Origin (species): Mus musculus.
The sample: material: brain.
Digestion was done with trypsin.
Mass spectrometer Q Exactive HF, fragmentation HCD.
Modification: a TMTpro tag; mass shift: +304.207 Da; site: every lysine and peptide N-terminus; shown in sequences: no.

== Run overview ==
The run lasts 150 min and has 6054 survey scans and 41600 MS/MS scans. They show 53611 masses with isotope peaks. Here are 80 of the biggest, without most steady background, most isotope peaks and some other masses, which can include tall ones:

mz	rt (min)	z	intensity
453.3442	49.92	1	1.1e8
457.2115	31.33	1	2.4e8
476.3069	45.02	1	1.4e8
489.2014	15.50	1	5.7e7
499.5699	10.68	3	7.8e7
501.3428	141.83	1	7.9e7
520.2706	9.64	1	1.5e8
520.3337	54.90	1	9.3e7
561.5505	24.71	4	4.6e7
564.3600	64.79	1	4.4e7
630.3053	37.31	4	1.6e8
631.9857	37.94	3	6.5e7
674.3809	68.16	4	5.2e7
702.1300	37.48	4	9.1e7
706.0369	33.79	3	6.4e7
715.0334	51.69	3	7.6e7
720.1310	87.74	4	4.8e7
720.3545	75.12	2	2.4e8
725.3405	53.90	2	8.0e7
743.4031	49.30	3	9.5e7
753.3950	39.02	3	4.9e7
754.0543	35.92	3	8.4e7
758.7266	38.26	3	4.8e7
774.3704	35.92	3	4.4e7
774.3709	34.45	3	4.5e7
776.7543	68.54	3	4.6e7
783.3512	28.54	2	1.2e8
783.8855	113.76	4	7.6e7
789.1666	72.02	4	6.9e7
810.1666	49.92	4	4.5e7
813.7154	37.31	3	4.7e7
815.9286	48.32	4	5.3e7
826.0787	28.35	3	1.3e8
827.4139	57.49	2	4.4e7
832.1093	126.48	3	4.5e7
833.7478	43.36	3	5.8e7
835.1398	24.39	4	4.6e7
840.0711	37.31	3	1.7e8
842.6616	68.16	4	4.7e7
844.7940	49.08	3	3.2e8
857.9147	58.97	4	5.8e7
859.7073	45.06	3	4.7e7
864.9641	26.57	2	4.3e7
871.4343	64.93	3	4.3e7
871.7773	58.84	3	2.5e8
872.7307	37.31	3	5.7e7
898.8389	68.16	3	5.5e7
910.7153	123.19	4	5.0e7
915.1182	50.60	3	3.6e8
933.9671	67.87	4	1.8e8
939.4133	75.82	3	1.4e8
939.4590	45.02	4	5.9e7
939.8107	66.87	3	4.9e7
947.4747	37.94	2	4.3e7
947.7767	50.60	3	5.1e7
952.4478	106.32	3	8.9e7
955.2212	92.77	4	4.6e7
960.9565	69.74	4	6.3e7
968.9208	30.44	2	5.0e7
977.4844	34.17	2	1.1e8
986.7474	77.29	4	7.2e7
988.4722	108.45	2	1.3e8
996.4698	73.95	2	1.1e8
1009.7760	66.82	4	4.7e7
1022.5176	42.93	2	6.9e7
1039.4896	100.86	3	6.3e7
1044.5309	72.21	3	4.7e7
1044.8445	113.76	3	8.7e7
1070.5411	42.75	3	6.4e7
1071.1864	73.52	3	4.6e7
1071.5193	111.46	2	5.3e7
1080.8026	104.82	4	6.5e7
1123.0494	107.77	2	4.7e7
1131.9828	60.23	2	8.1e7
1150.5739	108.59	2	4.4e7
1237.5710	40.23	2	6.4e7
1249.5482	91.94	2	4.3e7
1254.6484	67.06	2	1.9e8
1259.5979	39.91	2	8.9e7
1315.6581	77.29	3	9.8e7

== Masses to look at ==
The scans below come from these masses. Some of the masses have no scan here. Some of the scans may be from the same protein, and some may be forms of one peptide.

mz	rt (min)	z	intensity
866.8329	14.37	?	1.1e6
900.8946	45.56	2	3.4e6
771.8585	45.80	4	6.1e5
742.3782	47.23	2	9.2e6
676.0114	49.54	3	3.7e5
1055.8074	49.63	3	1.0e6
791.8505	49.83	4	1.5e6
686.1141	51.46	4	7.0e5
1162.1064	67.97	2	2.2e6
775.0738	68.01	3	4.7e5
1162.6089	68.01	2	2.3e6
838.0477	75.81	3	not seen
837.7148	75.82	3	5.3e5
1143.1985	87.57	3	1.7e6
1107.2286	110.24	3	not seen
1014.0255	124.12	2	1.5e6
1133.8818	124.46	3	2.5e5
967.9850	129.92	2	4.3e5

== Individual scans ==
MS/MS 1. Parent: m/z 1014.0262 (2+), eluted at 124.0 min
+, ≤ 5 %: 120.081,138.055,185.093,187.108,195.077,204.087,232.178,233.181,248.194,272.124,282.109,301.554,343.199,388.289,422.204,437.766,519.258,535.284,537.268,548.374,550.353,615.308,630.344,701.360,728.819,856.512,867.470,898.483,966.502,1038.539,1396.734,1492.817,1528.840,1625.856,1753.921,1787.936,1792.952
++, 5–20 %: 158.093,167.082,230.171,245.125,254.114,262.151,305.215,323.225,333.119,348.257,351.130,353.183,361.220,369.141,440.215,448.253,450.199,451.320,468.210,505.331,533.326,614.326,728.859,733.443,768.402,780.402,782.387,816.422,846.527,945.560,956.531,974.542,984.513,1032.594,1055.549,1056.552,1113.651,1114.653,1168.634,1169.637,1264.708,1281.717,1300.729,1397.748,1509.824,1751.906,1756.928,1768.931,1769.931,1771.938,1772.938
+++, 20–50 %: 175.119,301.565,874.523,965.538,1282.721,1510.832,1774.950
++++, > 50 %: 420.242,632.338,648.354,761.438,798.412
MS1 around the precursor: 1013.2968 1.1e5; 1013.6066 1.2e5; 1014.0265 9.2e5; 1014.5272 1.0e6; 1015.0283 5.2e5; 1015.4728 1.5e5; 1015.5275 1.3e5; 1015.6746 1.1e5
Suggested sequence: DLDLLASVPS[Phospho]PSSVSR
Reliability: firm, 99%
Runners-up: none found
From: Stromal membrane-associated protein 2 (Smap2, Q7TN29)
Fragment assignments:
158.09,y1-NH3
167.08,internal PS-H2O
175.12,y1
185.09,internal PS
187.11,internal SV
245.13,y2-NH3
254.11,internal PSS-H2O
262.15,y2
272.12,internal PSS
305.22,tag ion
361.22,y3
420.24,b1
448.25,y4
505.33,a2
533.33,b2
535.28,y5
614.33,y6-H2O
615.31,y6-NH3
630.34,b3-H2O
632.34,y6
648.35,b3
701.36,y7-H3PO4
733.44,a4
761.44,b4
798.41,y8-H3PO4
846.53,a5
856.51,b5-H2O
874.52,b5
945.56,b6
984.51,y10-H3PO4
1032.59,b7
1055.55,y11-H3PO4
1113.65,b8-H2O
1114.65,b8-H2O M+1
1168.63,y12-H3PO4
1281.72,y13-H3PO4
1396.73,y14-H3PO4
1509.82,y15-H3PO4

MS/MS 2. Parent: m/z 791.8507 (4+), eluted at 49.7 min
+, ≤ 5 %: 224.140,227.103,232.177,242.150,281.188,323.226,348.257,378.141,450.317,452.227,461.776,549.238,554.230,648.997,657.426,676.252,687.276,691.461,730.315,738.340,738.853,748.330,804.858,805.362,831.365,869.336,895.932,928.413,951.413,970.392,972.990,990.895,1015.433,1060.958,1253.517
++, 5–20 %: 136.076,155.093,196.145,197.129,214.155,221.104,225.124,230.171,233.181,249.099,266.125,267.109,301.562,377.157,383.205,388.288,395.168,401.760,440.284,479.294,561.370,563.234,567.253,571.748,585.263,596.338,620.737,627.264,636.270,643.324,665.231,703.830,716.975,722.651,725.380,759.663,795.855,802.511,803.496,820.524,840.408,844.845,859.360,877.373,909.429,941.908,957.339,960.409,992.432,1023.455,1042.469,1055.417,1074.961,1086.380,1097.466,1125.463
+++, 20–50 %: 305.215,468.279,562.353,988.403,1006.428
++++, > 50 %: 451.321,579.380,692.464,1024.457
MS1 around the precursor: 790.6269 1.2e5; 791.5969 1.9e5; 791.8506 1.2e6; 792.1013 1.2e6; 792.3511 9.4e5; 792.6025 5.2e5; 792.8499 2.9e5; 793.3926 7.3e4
Suggested sequence: YQEDS[Phospho]DPERS[Phospho]DYEEHQLQK
Reliability: fair, 70%
Runners-up: YQEDS[Phospho]DPERSDY[Phospho]EEHQLQK (speculative, 15%); YQEDSDPERS[Phospho]DY[Phospho]EEHQLQK (speculative, 10%)
Too few site-determining ions to place the modification firmly.
From: RNA demethylase ALKBH5 (Alkbh5, Q3TSG4)
Fragment assignments for the first candidate:
136.08,immonium Y
214.16,internal QL-CO
227.10,internal PE
242.15,internal QL
249.10,internal EH-H2O
266.13,internal HQ
267.11,internal EH
305.22,tag ion
377.16,internal EHQ-H2O
383.21,internal PER
395.17,internal EHQ
440.28,a1
451.32,y1
468.28,b1
479.29,y5++
561.37,y2-H2O
562.35,y2-NH3
579.38,y2
596.34,b2
665.23,internal PERS[Phospho]D
692.46,y3
703.83,b9-H3PO4++
725.38,b3
802.51,y4-H2O
803.50,y4-NH3
820.52,y4
840.41,b4
844.85,b11-H3PO4++
909.43,b5-H3PO4
972.99,y13-H3PO4++
990.90,b13-H3PO4++
1024.46,b6-H3PO4
1055.42,b14-H3PO4++

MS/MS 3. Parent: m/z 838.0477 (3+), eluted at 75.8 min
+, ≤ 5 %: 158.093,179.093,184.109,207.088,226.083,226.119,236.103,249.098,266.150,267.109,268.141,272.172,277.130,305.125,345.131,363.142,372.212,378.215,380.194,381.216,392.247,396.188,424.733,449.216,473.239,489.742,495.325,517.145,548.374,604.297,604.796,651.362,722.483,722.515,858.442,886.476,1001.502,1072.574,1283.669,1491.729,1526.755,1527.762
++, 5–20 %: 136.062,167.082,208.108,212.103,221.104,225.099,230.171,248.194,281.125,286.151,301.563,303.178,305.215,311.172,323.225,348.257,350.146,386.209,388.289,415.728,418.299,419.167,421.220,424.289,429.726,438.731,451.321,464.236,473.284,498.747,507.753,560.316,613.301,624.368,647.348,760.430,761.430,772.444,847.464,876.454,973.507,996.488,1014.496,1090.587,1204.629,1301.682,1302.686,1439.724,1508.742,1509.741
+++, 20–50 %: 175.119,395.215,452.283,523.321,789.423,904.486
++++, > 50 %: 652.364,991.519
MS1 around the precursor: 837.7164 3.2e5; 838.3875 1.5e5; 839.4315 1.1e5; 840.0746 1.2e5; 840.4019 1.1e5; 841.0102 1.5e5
Suggested sequence: FAEHSS[Phospho]S[Phospho]PNVSGSLSSGLQR as its M+1 isotope
Reliability: good, 95%
Runners-up: none found
From: RAS protein activator like 2 (Rasal2, E9PW37)
Fragment assignments:
158.09,y1-NH3
175.12,y1
184.11,internal PN-CO
207.09,internal HS-H2O
212.10,internal PN
225.10,internal HS
249.10,internal EH-H2O
267.11,internal EH
286.15,y2-NH3
303.18,y2
305.22,tag ion
311.17,internal PNV
386.21,b4-H2O++
395.22,b4++
424.29,a1
429.73,b5-H2O++
438.73,b5++
452.28,b1
473.24,b6-H3PO4++
473.28,y4
495.33,a2
523.32,b2
560.32,y5
624.37,a3
647.35,y6
652.36,b3
760.43,y7
761.43,a4
789.42,b4
847.46,y8
858.44,b5-H2O
876.45,b5
886.48,y9-H2O
904.49,y9
973.51,y10-H2O
991.52,y10
1072.57,y11-H2O
1090.59,y11
1204.63,y12
1283.67,y13-H2O
1301.68,y13
1302.69,y13 M+1

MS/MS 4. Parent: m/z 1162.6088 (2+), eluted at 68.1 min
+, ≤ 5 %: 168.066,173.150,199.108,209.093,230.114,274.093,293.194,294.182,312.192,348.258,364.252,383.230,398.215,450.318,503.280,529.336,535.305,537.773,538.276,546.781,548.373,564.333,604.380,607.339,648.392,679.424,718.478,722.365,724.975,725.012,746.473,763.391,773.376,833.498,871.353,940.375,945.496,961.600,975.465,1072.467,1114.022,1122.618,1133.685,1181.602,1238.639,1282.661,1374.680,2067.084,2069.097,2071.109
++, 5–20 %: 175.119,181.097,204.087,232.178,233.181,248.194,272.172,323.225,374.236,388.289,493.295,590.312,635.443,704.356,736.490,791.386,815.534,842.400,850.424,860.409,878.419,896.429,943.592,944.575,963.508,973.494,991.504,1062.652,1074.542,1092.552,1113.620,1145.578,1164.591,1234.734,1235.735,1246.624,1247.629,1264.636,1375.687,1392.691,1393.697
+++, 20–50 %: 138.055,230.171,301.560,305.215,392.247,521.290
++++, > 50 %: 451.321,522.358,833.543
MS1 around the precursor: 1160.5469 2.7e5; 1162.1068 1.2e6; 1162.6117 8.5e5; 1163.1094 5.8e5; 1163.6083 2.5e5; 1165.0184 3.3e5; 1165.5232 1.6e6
Suggested sequence: SESNS[Phospho]SITATQPTLAK as its M+1 isotope
Reliability: tentative, 45%
Runners-up: SES[Phospho]NSSITATQPTLAK as its M+1 isotope (tentative, 40%); SESNSS[Phospho]ITATQPTLAK as its M+1 isotope (speculative, 10%)
Too few site-determining ions to place the modification firmly.
From: Dystonin (Dst, Q91ZU6)
Fragment assignments for the first candidate:
181.10,internal PT-H2O
199.11,internal PT
230.11,internal TQ
294.18,internal PTL-H2O
305.22,tag ion
312.19,internal PTL
364.25,a1
383.23,internal PTLA
392.25,b1
451.32,y1
493.30,a2
503.28,b2-H2O
521.29,b2
522.36,y2
590.31,b3-H2O
635.44,y3
704.36,b4-H2O
718.48,y4-H2O
722.37,b4
736.49,y4
791.39,b5-H3PO4
815.53,y5-H2O
833.54,y5
871.35,b5-H2O
878.42,b6-H3PO4
943.59,y6-H2O
944.58,y6-NH3
961.60,y6
991.50,b7-H3PO4
1062.65,y7
1092.55,b8-H3PO4
1133.69,y8
1234.73,y9
1235.74,y9 M+1
1264.64,b10-H3PO4
1392.69,b11-H3PO4
1393.70,b11-H3PO4 M+1

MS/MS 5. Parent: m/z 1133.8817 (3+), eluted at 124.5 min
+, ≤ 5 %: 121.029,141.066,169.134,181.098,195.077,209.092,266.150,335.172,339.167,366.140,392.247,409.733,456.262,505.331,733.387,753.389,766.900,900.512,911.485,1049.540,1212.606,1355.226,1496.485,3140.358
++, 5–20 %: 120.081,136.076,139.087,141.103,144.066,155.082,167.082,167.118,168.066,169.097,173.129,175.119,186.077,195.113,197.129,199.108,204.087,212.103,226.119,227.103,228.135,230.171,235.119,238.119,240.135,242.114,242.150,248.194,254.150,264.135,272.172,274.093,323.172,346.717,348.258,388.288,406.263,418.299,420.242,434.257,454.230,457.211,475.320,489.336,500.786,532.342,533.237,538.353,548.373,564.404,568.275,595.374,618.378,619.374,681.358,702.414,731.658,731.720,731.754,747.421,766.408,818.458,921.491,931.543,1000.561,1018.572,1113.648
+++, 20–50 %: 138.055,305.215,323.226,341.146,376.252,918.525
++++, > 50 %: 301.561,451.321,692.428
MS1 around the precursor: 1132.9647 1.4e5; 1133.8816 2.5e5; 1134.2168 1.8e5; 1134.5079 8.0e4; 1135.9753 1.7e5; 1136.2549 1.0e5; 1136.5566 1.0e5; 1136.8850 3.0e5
Suggested sequence: AVGSM[Oxidation]PT[Phospho]AGS[Phospho]AGSVPENLNLFPEPGSK as its M+1 isotope
Reliability: tentative, 40%
Runners-up: AVGSM[Oxidation]PT[Phospho]AGSAGS[Phospho]VPENLNLFPEPGSK as its M+1 isotope (speculative, 30%); AVGSM[Oxidation]PTAGS[Phospho]AGS[Phospho]VPENLNLFPEPGSK as its M+1 isotope (speculative, 15%)
Too few site-determining ions to place the modification firmly.
From: Stromal membrane-associated protein 2 (Smap2, Q7TN29)
Fragment assignments for the first candidate:
120.08,immonium F
242.11,internal PGS
305.22,tag ion
341.15,internal PEN
346.72,y4++
348.26,a1
376.25,b1
451.32,y1
454.23,internal PENL
475.32,b2
532.34,b3
538.35,y2
568.28,internal PENLN
595.37,y3
619.37,b4
681.36,internal PENLNL
692.43,y4
702.41,b5-CH4SO
766.41,b5
900.51,y6-H2O
918.53,y6

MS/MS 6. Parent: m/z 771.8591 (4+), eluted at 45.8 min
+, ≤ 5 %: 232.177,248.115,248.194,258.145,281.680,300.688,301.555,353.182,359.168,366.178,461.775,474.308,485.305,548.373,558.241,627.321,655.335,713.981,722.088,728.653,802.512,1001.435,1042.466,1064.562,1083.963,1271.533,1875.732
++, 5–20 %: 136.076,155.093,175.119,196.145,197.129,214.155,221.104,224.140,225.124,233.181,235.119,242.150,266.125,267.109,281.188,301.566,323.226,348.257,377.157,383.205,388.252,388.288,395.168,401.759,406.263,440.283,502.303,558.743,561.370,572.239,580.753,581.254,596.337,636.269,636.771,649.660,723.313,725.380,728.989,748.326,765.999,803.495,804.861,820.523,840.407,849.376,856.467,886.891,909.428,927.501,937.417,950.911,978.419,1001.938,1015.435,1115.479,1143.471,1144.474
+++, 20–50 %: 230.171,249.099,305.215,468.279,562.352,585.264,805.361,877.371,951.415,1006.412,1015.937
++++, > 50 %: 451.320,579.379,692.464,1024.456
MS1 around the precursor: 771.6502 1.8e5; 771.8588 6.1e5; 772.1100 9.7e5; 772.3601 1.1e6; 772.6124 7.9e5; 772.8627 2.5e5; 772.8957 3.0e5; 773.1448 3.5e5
Suggested sequence: YQEDSDPERS[Phospho]DYEEHQLQK
Reliability: fair, 65%
Runners-up: YQEDS[Phospho]DPERSDYEEHQLQK (speculative, 35%)
Too few site-determining ions to place the modification firmly.
From: RNA demethylase ALKBH5 (Alkbh5, Q3TSG4)
Fragment assignments for the first candidate:
136.08,immonium Y
214.16,internal QL-CO
242.15,internal QL
249.10,internal EH-H2O
266.13,internal HQ
267.11,internal EH
281.68,y2-NH3++
305.22,tag ion
377.16,internal EHQ-H2O
383.21,internal PER
395.17,internal EHQ
440.28,a1
451.32,y1
468.28,b1
561.37,y2-H2O
562.35,y2-NH3
579.38,y2
596.34,b2
692.46,y3
725.38,b3
802.51,y4-H2O
803.50,y4-NH3
804.86,b11-H3PO4++
805.36,b11-H3PO4++ M+1
820.52,y4
840.41,b4
909.43,b5-H2O
950.91,b13-H3PO4++
1015.44,b14-H3PO4++
1015.94,b14-H3PO4++ M+1
1024.46,b6-H2O
1042.47,b6
1083.96,b15-H3PO4++

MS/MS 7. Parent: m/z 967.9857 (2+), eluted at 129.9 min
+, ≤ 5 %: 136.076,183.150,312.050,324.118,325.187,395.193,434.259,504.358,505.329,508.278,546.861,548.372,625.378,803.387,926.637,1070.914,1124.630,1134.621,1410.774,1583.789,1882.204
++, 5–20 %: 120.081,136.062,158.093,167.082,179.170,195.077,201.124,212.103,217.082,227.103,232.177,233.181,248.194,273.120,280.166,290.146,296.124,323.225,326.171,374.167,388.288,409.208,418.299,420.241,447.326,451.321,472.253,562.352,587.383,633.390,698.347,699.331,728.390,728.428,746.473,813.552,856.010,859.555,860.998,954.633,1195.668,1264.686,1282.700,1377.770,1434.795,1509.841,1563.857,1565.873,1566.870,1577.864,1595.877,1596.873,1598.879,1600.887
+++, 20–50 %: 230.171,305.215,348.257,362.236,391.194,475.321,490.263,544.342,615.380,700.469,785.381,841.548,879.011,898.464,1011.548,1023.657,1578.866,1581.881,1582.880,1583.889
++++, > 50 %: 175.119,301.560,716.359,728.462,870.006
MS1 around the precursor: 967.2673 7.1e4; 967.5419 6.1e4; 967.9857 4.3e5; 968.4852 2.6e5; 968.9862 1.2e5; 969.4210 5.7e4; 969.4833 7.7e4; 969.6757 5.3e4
Suggested sequence: GIS[Phospho]ALLLS[Phospho]PEVTDR
Reliability: firm, 99%
Runners-up: none found
From: Solute carrier family 8 (sodium/calcium exchanger), member 3 (Slc8a3, E9PX50)
Fragment assignments:
158.09,y1-NH3
175.12,y1
201.12,internal VT
217.08,internal TD
227.10,internal PE
273.12,y2-NH3
290.15,y2
305.22,tag ion
326.17,internal PEV
362.24,b1
374.17,y3-NH3
391.19,y3
447.33,a2
472.25,y4-H2O
475.32,b2
490.26,y4
544.34,b3-H3PO4
615.38,b4-H3PO4
698.35,y6-H2O
699.33,y6-NH3
716.36,y6
728.46,b5-H3PO4
785.38,y7-H3PO4
841.55,b6-H3PO4
898.46,y8-H3PO4
954.63,b7-H3PO4
1011.55,y9-H3PO4
1124.63,y10-H3PO4
1195.67,y11-H3PO4

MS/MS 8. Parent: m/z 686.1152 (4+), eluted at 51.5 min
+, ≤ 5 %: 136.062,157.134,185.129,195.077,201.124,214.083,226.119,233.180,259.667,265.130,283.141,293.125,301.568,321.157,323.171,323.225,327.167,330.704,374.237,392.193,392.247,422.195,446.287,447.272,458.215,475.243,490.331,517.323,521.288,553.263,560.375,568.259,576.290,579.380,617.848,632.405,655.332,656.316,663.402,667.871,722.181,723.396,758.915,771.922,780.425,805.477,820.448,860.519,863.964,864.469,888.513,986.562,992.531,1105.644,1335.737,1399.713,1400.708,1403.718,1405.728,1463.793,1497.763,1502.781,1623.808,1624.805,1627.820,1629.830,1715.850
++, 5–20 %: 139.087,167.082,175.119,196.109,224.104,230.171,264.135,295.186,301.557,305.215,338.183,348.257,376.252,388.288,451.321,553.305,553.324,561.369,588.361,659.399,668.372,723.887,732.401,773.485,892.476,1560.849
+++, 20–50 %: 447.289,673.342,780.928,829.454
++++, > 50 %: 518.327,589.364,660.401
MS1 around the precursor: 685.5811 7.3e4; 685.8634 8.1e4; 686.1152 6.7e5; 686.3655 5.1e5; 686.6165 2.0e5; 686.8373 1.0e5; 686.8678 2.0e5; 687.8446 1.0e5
Suggested sequence: AAAAALSGS[Phospho]PPQTEKPTHYR
Reliability: firm, 99%
Runners-up: none found
From: Putative E3 ubiquitin-protein ligase UNKL (Unkl, Q5FWH2)
Fragment assignments:
157.13,internal AL-CO
175.12,y1
185.13,internal AL
201.12,internal LS
226.12,internal PQ
305.22,tag ion
321.16,y2-NH3
323.17,internal PPQ
327.17,internal PQT
338.18,y2
348.26,a1
376.25,b1
447.29,b2
458.22,y3-NH3
475.24,y3
490.33,a3
518.33,b3
553.26,internal PPQTE
553.31,y11+++
553.32,y6++
561.37,a4
576.29,y4
589.36,b4
617.85,y7++
632.41,a5
655.33,y5-H2O
656.32,y5-NH3
660.40,b5
663.40,internal TEK
668.37,y8++
673.34,y5
723.40,y9-H2O++
723.89,y9-NH3++
732.40,y9++
771.92,y10-H2O++
773.49,b6
780.93,y10++
820.45,y11-H2O++
829.45,y11++
860.52,b7
863.96,y12-H3PO4++
864.47,y12-H3PO4++ M+1
888.51,internal PQTEK
892.48,y13-H3PO4++
986.56,b9-H3PO4
992.53,y15-H3PO4++
1105.64,y6
1335.74,y8
1463.79,y9
1560.85,y10

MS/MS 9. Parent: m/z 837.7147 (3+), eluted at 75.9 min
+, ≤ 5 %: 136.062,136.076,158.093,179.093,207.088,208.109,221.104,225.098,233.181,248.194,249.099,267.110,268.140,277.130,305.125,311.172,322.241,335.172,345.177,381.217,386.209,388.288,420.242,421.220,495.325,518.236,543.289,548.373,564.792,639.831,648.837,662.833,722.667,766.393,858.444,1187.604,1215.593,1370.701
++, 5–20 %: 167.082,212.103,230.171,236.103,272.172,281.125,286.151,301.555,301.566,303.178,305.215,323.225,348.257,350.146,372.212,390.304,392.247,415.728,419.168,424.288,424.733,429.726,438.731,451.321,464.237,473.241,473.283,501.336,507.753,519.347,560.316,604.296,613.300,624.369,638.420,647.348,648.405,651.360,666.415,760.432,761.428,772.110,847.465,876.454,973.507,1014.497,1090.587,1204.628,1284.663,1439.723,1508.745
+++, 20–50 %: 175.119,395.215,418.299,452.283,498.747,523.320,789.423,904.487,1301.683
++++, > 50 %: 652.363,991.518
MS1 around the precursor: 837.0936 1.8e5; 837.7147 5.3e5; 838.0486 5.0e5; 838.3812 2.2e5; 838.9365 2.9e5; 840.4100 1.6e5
Suggested sequence: FAEHSS[Phospho]S[Phospho]PNVSGSLSSGLQR
Reliability: good, 95%
Runners-up: none found
From: RAS protein activator like 2 (Rasal2, E9PW37)
Fragment assignments:
158.09,y1-NH3
175.12,y1
207.09,internal HS-H2O
212.10,internal PN
225.10,internal HS
249.10,internal EH-H2O
267.11,internal EH
286.15,y2-NH3
303.18,y2
305.22,tag ion
311.17,internal PNV
345.18,internal SGSL
386.21,b4-H2O++
395.22,b4++
424.29,a1
429.73,b5-H2O++
438.73,b5++
452.28,b1
473.24,b6-H3PO4++
473.28,y4
495.33,a2
523.32,b2
543.29,y5-NH3
560.32,y5
624.37,a3
647.35,y6
652.36,b3
760.43,y7
761.43,a4
789.42,b4
847.47,y8
858.44,b5-H2O
876.45,b5
904.49,y9
973.51,y10-H2O
991.52,y10
1090.59,y11
1187.60,y12-NH3
1204.63,y12
1284.66,y13-NH3
1301.68,y13
1370.70,y14-H3PO4

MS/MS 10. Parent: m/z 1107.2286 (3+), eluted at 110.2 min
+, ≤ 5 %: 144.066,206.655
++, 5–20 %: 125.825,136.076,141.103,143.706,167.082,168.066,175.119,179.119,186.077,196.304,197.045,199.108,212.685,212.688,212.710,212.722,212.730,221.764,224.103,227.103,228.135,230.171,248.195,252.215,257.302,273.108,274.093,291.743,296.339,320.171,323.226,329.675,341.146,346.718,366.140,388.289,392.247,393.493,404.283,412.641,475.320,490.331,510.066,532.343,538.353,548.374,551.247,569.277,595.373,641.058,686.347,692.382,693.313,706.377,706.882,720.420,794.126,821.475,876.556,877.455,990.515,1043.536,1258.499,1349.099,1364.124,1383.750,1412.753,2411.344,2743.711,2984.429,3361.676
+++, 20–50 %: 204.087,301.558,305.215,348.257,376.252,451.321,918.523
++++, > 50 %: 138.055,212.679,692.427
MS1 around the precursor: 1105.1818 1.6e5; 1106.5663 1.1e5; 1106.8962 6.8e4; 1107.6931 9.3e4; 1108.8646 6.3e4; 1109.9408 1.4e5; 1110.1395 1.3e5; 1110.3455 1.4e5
Suggested sequence: AVGS[Phospho]M[Oxidation]PTAGSAGSVPENLNLFPEPGSK as its M+1 isotope
Reliability: tentative, 45%
Runners-up: AVGSM[Oxidation]PT[Phospho]AGSAGSVPENLNLFPEPGSK as its M+1 isotope (speculative, 20%); AVGSM[Oxidation]PTAGS[Phospho]AGSVPENLNLFPEPGSK as its M+1 isotope (speculative, 15%); AVGSM[Oxidation]PTAGSAGS[Phospho]VPENLNLFPEPGSK as its M+1 isotope (speculative, 5%)
Too few site-determining ions to place the modification firmly.
From: Stromal membrane-associated protein 2 (Smap2, Q7TN29)
Fragment assignments for the first candidate:
305.22,tag ion
341.15,internal PEN
346.72,y4++
348.26,a1
376.25,b1
451.32,y1
475.32,b2
532.34,b3
538.35,y2
595.37,y3
692.43,y4
821.48,y5
918.52,y6

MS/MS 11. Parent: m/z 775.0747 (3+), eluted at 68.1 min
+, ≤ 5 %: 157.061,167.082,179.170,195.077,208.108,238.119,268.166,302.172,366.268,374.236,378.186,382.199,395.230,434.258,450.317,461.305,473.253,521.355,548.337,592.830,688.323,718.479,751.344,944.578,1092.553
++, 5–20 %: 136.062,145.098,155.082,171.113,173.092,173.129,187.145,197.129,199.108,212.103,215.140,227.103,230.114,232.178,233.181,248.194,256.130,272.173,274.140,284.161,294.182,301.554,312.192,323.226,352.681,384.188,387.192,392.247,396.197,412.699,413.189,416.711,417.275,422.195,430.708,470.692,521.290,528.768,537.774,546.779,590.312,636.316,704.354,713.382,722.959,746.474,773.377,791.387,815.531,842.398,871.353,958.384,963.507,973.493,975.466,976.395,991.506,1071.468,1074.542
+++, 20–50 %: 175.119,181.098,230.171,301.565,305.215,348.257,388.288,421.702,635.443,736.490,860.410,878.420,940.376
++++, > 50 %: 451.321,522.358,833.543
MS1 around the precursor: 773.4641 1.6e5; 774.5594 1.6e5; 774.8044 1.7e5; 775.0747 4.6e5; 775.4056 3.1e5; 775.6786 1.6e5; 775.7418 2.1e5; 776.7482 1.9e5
Suggested sequence: SES[Phospho]NSSITATQPTLAK
Reliability: firm, 98%
Runners-up: none found
From: Dystonin (Dst, Q91ZU6)
Fragment assignments:
256.13,internal TAT-H2O
274.14,internal TAT
284.16,internal SIT-H2O
294.18,internal PTL-H2O
302.17,internal SIT
305.22,tag ion
312.19,internal PTL
392.25,b1
417.28,y5++
451.32,y1
521.29,b2
522.36,y2
590.31,b3-H3PO4
635.44,y3
704.35,b4-H3PO4
718.48,y4-H2O
736.49,y4
791.39,b5-H3PO4
815.53,y5-H2O
833.54,y5
871.35,b5-H2O
878.42,b6-H3PO4
944.58,y6-NH3
958.38,b6-H2O
976.40,b6
991.51,b7-H3PO4
1071.47,b7-H2O
1092.55,b8-H3PO4

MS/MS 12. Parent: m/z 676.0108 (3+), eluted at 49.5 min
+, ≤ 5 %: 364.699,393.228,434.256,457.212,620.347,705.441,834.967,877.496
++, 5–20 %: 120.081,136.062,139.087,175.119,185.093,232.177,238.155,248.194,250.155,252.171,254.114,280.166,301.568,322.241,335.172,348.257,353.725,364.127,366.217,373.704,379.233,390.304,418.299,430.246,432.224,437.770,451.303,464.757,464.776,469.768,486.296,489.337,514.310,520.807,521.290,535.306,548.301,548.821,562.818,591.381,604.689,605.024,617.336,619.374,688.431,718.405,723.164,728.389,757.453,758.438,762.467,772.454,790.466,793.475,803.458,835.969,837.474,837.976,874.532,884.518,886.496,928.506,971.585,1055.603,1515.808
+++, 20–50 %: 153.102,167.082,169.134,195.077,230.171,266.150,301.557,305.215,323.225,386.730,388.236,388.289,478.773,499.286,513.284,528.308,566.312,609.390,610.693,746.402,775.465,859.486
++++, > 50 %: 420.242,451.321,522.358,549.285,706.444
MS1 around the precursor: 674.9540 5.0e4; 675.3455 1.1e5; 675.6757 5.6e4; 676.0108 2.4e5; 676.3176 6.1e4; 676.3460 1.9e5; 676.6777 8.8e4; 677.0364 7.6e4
Suggested sequence: none found

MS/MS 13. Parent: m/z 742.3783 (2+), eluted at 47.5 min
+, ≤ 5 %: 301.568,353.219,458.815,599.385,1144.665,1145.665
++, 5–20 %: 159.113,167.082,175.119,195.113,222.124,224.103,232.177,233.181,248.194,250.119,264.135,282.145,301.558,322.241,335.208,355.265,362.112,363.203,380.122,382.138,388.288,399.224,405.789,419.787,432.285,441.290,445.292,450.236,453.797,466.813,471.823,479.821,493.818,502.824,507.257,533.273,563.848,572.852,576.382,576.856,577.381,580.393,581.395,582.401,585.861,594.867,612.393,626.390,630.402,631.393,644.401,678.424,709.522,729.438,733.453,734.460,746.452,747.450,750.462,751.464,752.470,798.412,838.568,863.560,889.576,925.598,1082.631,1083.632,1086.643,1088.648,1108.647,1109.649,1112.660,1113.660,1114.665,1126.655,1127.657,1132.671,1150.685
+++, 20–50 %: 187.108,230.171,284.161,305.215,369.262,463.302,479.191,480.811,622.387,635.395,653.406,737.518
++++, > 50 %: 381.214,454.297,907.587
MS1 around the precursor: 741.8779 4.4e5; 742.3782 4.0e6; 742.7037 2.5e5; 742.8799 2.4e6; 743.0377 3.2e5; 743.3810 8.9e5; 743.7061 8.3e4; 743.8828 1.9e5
Suggested sequence: KTS[Phospho]PPS[Phospho]V
Reliability: firm, 99%
Runners-up: none found
From: Puromycin-sensitive aminopeptidase (Npepps, Q11011)
Fragment assignments:
187.11,y2-H3PO4
284.16,y3-H3PO4
305.22,tag ion
362.11,internal S[Phospho]PP
381.21,y4-H3PO4
382.14,y3
479.19,y4
502.82,b4-H3PO4++
709.52,a1
737.52,b1
838.57,b2
907.59,b3-H3PO4

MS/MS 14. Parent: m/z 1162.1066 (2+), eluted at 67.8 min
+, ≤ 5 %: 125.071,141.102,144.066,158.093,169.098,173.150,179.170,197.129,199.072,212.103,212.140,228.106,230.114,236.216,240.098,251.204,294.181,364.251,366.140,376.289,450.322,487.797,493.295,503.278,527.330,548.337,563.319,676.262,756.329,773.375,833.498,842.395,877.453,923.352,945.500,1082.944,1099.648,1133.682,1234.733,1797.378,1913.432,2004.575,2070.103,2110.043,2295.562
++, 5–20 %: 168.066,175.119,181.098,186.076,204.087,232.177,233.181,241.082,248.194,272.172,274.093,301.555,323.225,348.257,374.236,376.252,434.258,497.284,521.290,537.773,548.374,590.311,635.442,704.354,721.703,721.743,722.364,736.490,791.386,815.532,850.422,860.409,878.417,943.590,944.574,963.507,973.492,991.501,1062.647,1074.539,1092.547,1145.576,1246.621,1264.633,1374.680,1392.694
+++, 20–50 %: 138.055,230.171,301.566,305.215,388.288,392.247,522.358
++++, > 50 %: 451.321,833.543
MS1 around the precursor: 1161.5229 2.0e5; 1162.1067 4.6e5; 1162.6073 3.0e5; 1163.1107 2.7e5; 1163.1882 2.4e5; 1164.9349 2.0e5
Same neutral mass as scan 11, at another charge and at about the same time. A modification may sit on another residue here, which would move the fragments between the two sites. Shared peaks include scan 11's b1, b2, y1, y2, y3, y4 and y5.
Suggested sequence: SESNS[Phospho]SITATQPTLAK
Reliability: tentative, 60%
Runners-up: SESNSS[Phospho]ITATQPTLAK (speculative, 30%); SES[Phospho]NSSITATQPTLAK (speculative, 5%)
Too few site-determining ions to place the modification firmly.
From: Dystonin (Dst, Q91ZU6)
Fragment assignments for the first candidate:
212.10,internal TQ-H2O
230.11,internal TQ
305.22,tag ion
364.25,a1
392.25,b1
451.32,y1
493.30,a2
503.28,b2-H2O
521.29,b2
522.36,y2
590.31,b3-H2O
635.44,y3
704.35,b4-H2O
722.36,b4
736.49,y4
791.39,b5-H3PO4
815.53,y5-H2O
833.54,y5
878.42,b6-H3PO4
943.59,y6-H2O
944.57,y6-NH3
991.50,b7-H3PO4
1062.65,y7
1092.55,b8-H3PO4
1133.68,y8
1234.73,y9
1264.63,b10-H3PO4
1392.69,b11-H3PO4

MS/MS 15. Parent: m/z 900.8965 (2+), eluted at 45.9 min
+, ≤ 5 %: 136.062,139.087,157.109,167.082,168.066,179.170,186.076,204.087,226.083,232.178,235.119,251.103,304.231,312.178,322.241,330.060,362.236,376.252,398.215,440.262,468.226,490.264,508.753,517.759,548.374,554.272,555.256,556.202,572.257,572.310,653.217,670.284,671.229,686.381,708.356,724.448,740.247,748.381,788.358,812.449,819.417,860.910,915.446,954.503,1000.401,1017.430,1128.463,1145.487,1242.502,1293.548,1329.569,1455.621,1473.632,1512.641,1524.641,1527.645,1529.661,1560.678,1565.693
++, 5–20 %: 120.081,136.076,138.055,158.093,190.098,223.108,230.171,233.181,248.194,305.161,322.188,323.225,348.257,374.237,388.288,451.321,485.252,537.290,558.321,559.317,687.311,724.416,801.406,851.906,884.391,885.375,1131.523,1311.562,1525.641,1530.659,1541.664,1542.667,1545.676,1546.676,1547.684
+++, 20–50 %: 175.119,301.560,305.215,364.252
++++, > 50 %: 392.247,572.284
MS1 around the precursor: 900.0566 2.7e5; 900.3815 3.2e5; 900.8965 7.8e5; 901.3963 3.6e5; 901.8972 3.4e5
Suggested sequence: SPS[Phospho]QDNTDSYFR
Reliability: good, 95%
Runners-up: none found
From: RAS protein activator like 2 (Rasal2, E9PW37)
Fragment assignments:
120.08,immonium F
136.08,immonium Y
157.11,y1-H2O
158.09,y1-NH3
175.12,y1
223.11,internal SY-CO
251.10,internal SY
305.16,y2-NH3
305.22,tag ion
322.19,y2
364.25,a1
392.25,b1
468.23,y3-NH3
485.25,y3
554.27,y4-H2O
555.26,y4-NH3
558.32,b3-H3PO4
572.28,y4
670.28,y5-NH3
686.38,b4-H3PO4
687.31,y5
788.36,y6
801.41,b5-H3PO4
851.91,precursor-H3PO4++
884.39,y7-H2O
885.38,y7-NH3
915.45,b6-H3PO4
1000.40,y8-NH3
1017.43,y8
1128.46,y9-NH3
1131.52,b8-H3PO4
1145.49,y9
1311.56,y11-H3PO4

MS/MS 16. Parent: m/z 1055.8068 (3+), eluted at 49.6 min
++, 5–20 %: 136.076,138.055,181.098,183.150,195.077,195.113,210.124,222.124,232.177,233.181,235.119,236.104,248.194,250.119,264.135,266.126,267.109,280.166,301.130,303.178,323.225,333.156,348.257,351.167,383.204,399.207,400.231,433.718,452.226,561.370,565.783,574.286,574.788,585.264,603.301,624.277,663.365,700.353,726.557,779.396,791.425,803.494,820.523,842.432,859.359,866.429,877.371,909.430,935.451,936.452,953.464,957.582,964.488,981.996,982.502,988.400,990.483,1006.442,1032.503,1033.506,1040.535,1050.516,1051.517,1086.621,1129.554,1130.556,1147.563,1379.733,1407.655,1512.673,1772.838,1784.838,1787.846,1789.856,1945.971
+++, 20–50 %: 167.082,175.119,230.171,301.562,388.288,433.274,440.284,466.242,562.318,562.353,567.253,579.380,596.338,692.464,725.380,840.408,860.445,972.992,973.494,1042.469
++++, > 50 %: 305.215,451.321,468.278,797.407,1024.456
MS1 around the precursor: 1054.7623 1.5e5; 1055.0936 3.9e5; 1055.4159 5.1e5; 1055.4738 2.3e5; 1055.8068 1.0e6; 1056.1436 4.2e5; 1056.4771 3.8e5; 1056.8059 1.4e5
Suggested sequence: YQEDS[Phospho]DPERS[Phospho]DYEEHQLQK as its M+1 isotope
Reliability: tentative, 45%
Runners-up: YQEDSDPERS[Phospho]DY[Phospho]EEHQLQK as its M+1 isotope (tentative, 40%)
Too few site-determining ions to place the modification firmly.
From: RNA demethylase ALKBH5 (Alkbh5, Q3TSG4)
Fragment assignments for the first candidate:
136.08,immonium Y
305.22,tag ion
383.20,internal PER
440.28,a1
451.32,y1
468.28,b1
561.37,y2-H2O
562.35,y2-NH3
579.38,y2
596.34,b2
692.46,y3
725.38,b3
803.49,y4-NH3
820.52,y4
840.41,b4
909.43,b5-H3PO4
957.58,y5
972.99,y13-H3PO4++
973.49,y13-H3PO4++ M+1
1024.46,b6-H3PO4
1086.62,y6

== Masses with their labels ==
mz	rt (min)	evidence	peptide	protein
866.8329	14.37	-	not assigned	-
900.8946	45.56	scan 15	SPS[Phospho]QDNTDSYFR	Rasal2
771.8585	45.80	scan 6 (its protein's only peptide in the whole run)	YQEDSDPERS[Phospho]DYEEHQLQK (site uncertain)	Alkbh5 (rests on one peptide)
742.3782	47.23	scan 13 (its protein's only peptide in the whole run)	KTS[Phospho]PPS[Phospho]V	Npepps (rests on one peptide)
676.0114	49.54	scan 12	not assigned	-
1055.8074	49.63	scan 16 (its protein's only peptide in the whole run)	YQEDS[Phospho]DPERS[Phospho]DYEEHQLQK as its M+1 isotope (site uncertain)	Alkbh5 (rests on one peptide)
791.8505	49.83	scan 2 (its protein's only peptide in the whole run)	YQEDS[Phospho]DPERS[Phospho]DYEEHQLQK (site uncertain)	Alkbh5 (rests on one peptide)
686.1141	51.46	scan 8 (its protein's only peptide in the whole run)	AAAAALSGS[Phospho]PPQTEKPTHYR	Unkl (rests on one peptide)
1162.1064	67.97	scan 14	SESNS[Phospho]SITATQPTLAK (site uncertain)	Dst
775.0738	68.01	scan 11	SES[Phospho]NSSITATQPTLAK	Dst
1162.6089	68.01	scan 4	SESNS[Phospho]SITATQPTLAK as its M+1 isotope (site uncertain)	Dst
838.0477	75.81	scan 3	FAEHSS[Phospho]S[Phospho]PNVSGSLSSGLQR as its M+1 isotope	Rasal2
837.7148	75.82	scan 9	FAEHSS[Phospho]S[Phospho]PNVSGSLSSGLQR	Rasal2
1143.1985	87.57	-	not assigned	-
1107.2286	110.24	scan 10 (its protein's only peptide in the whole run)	AVGS[Phospho]M[Oxidation]PTAGSAGSVPENLNLFPEPGSK as its M+1 isotope (site uncertain)	Smap2 (rests on one peptide)
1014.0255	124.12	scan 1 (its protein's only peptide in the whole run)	DLDLLASVPS[Phospho]PSSVSR	Smap2 (rests on one peptide)
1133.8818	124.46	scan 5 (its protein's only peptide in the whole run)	AVGSM[Oxidation]PT[Phospho]AGS[Phospho]AGSVPENLNLFPEPGSK as its M+1 isotope (site uncertain)	Smap2 (rests on one peptide)
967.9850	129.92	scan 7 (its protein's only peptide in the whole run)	GIS[Phospho]ALLLS[Phospho]PEVTDR	Slc8a3 (rests on one peptide)

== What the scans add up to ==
- Scans 1, 5 and 10: 2 peptides of Stromal membrane-associated protein 2 (Smap2, Q7TN29). These scans cover residues 210-225 and 227-253 of its 428 residues.
- Scans 3, 9 and 15: 2 peptides of RAS protein activator like 2 (Rasal2, E9PW37). These scans cover residues 776-795 and 810-821 of its 1286 residues.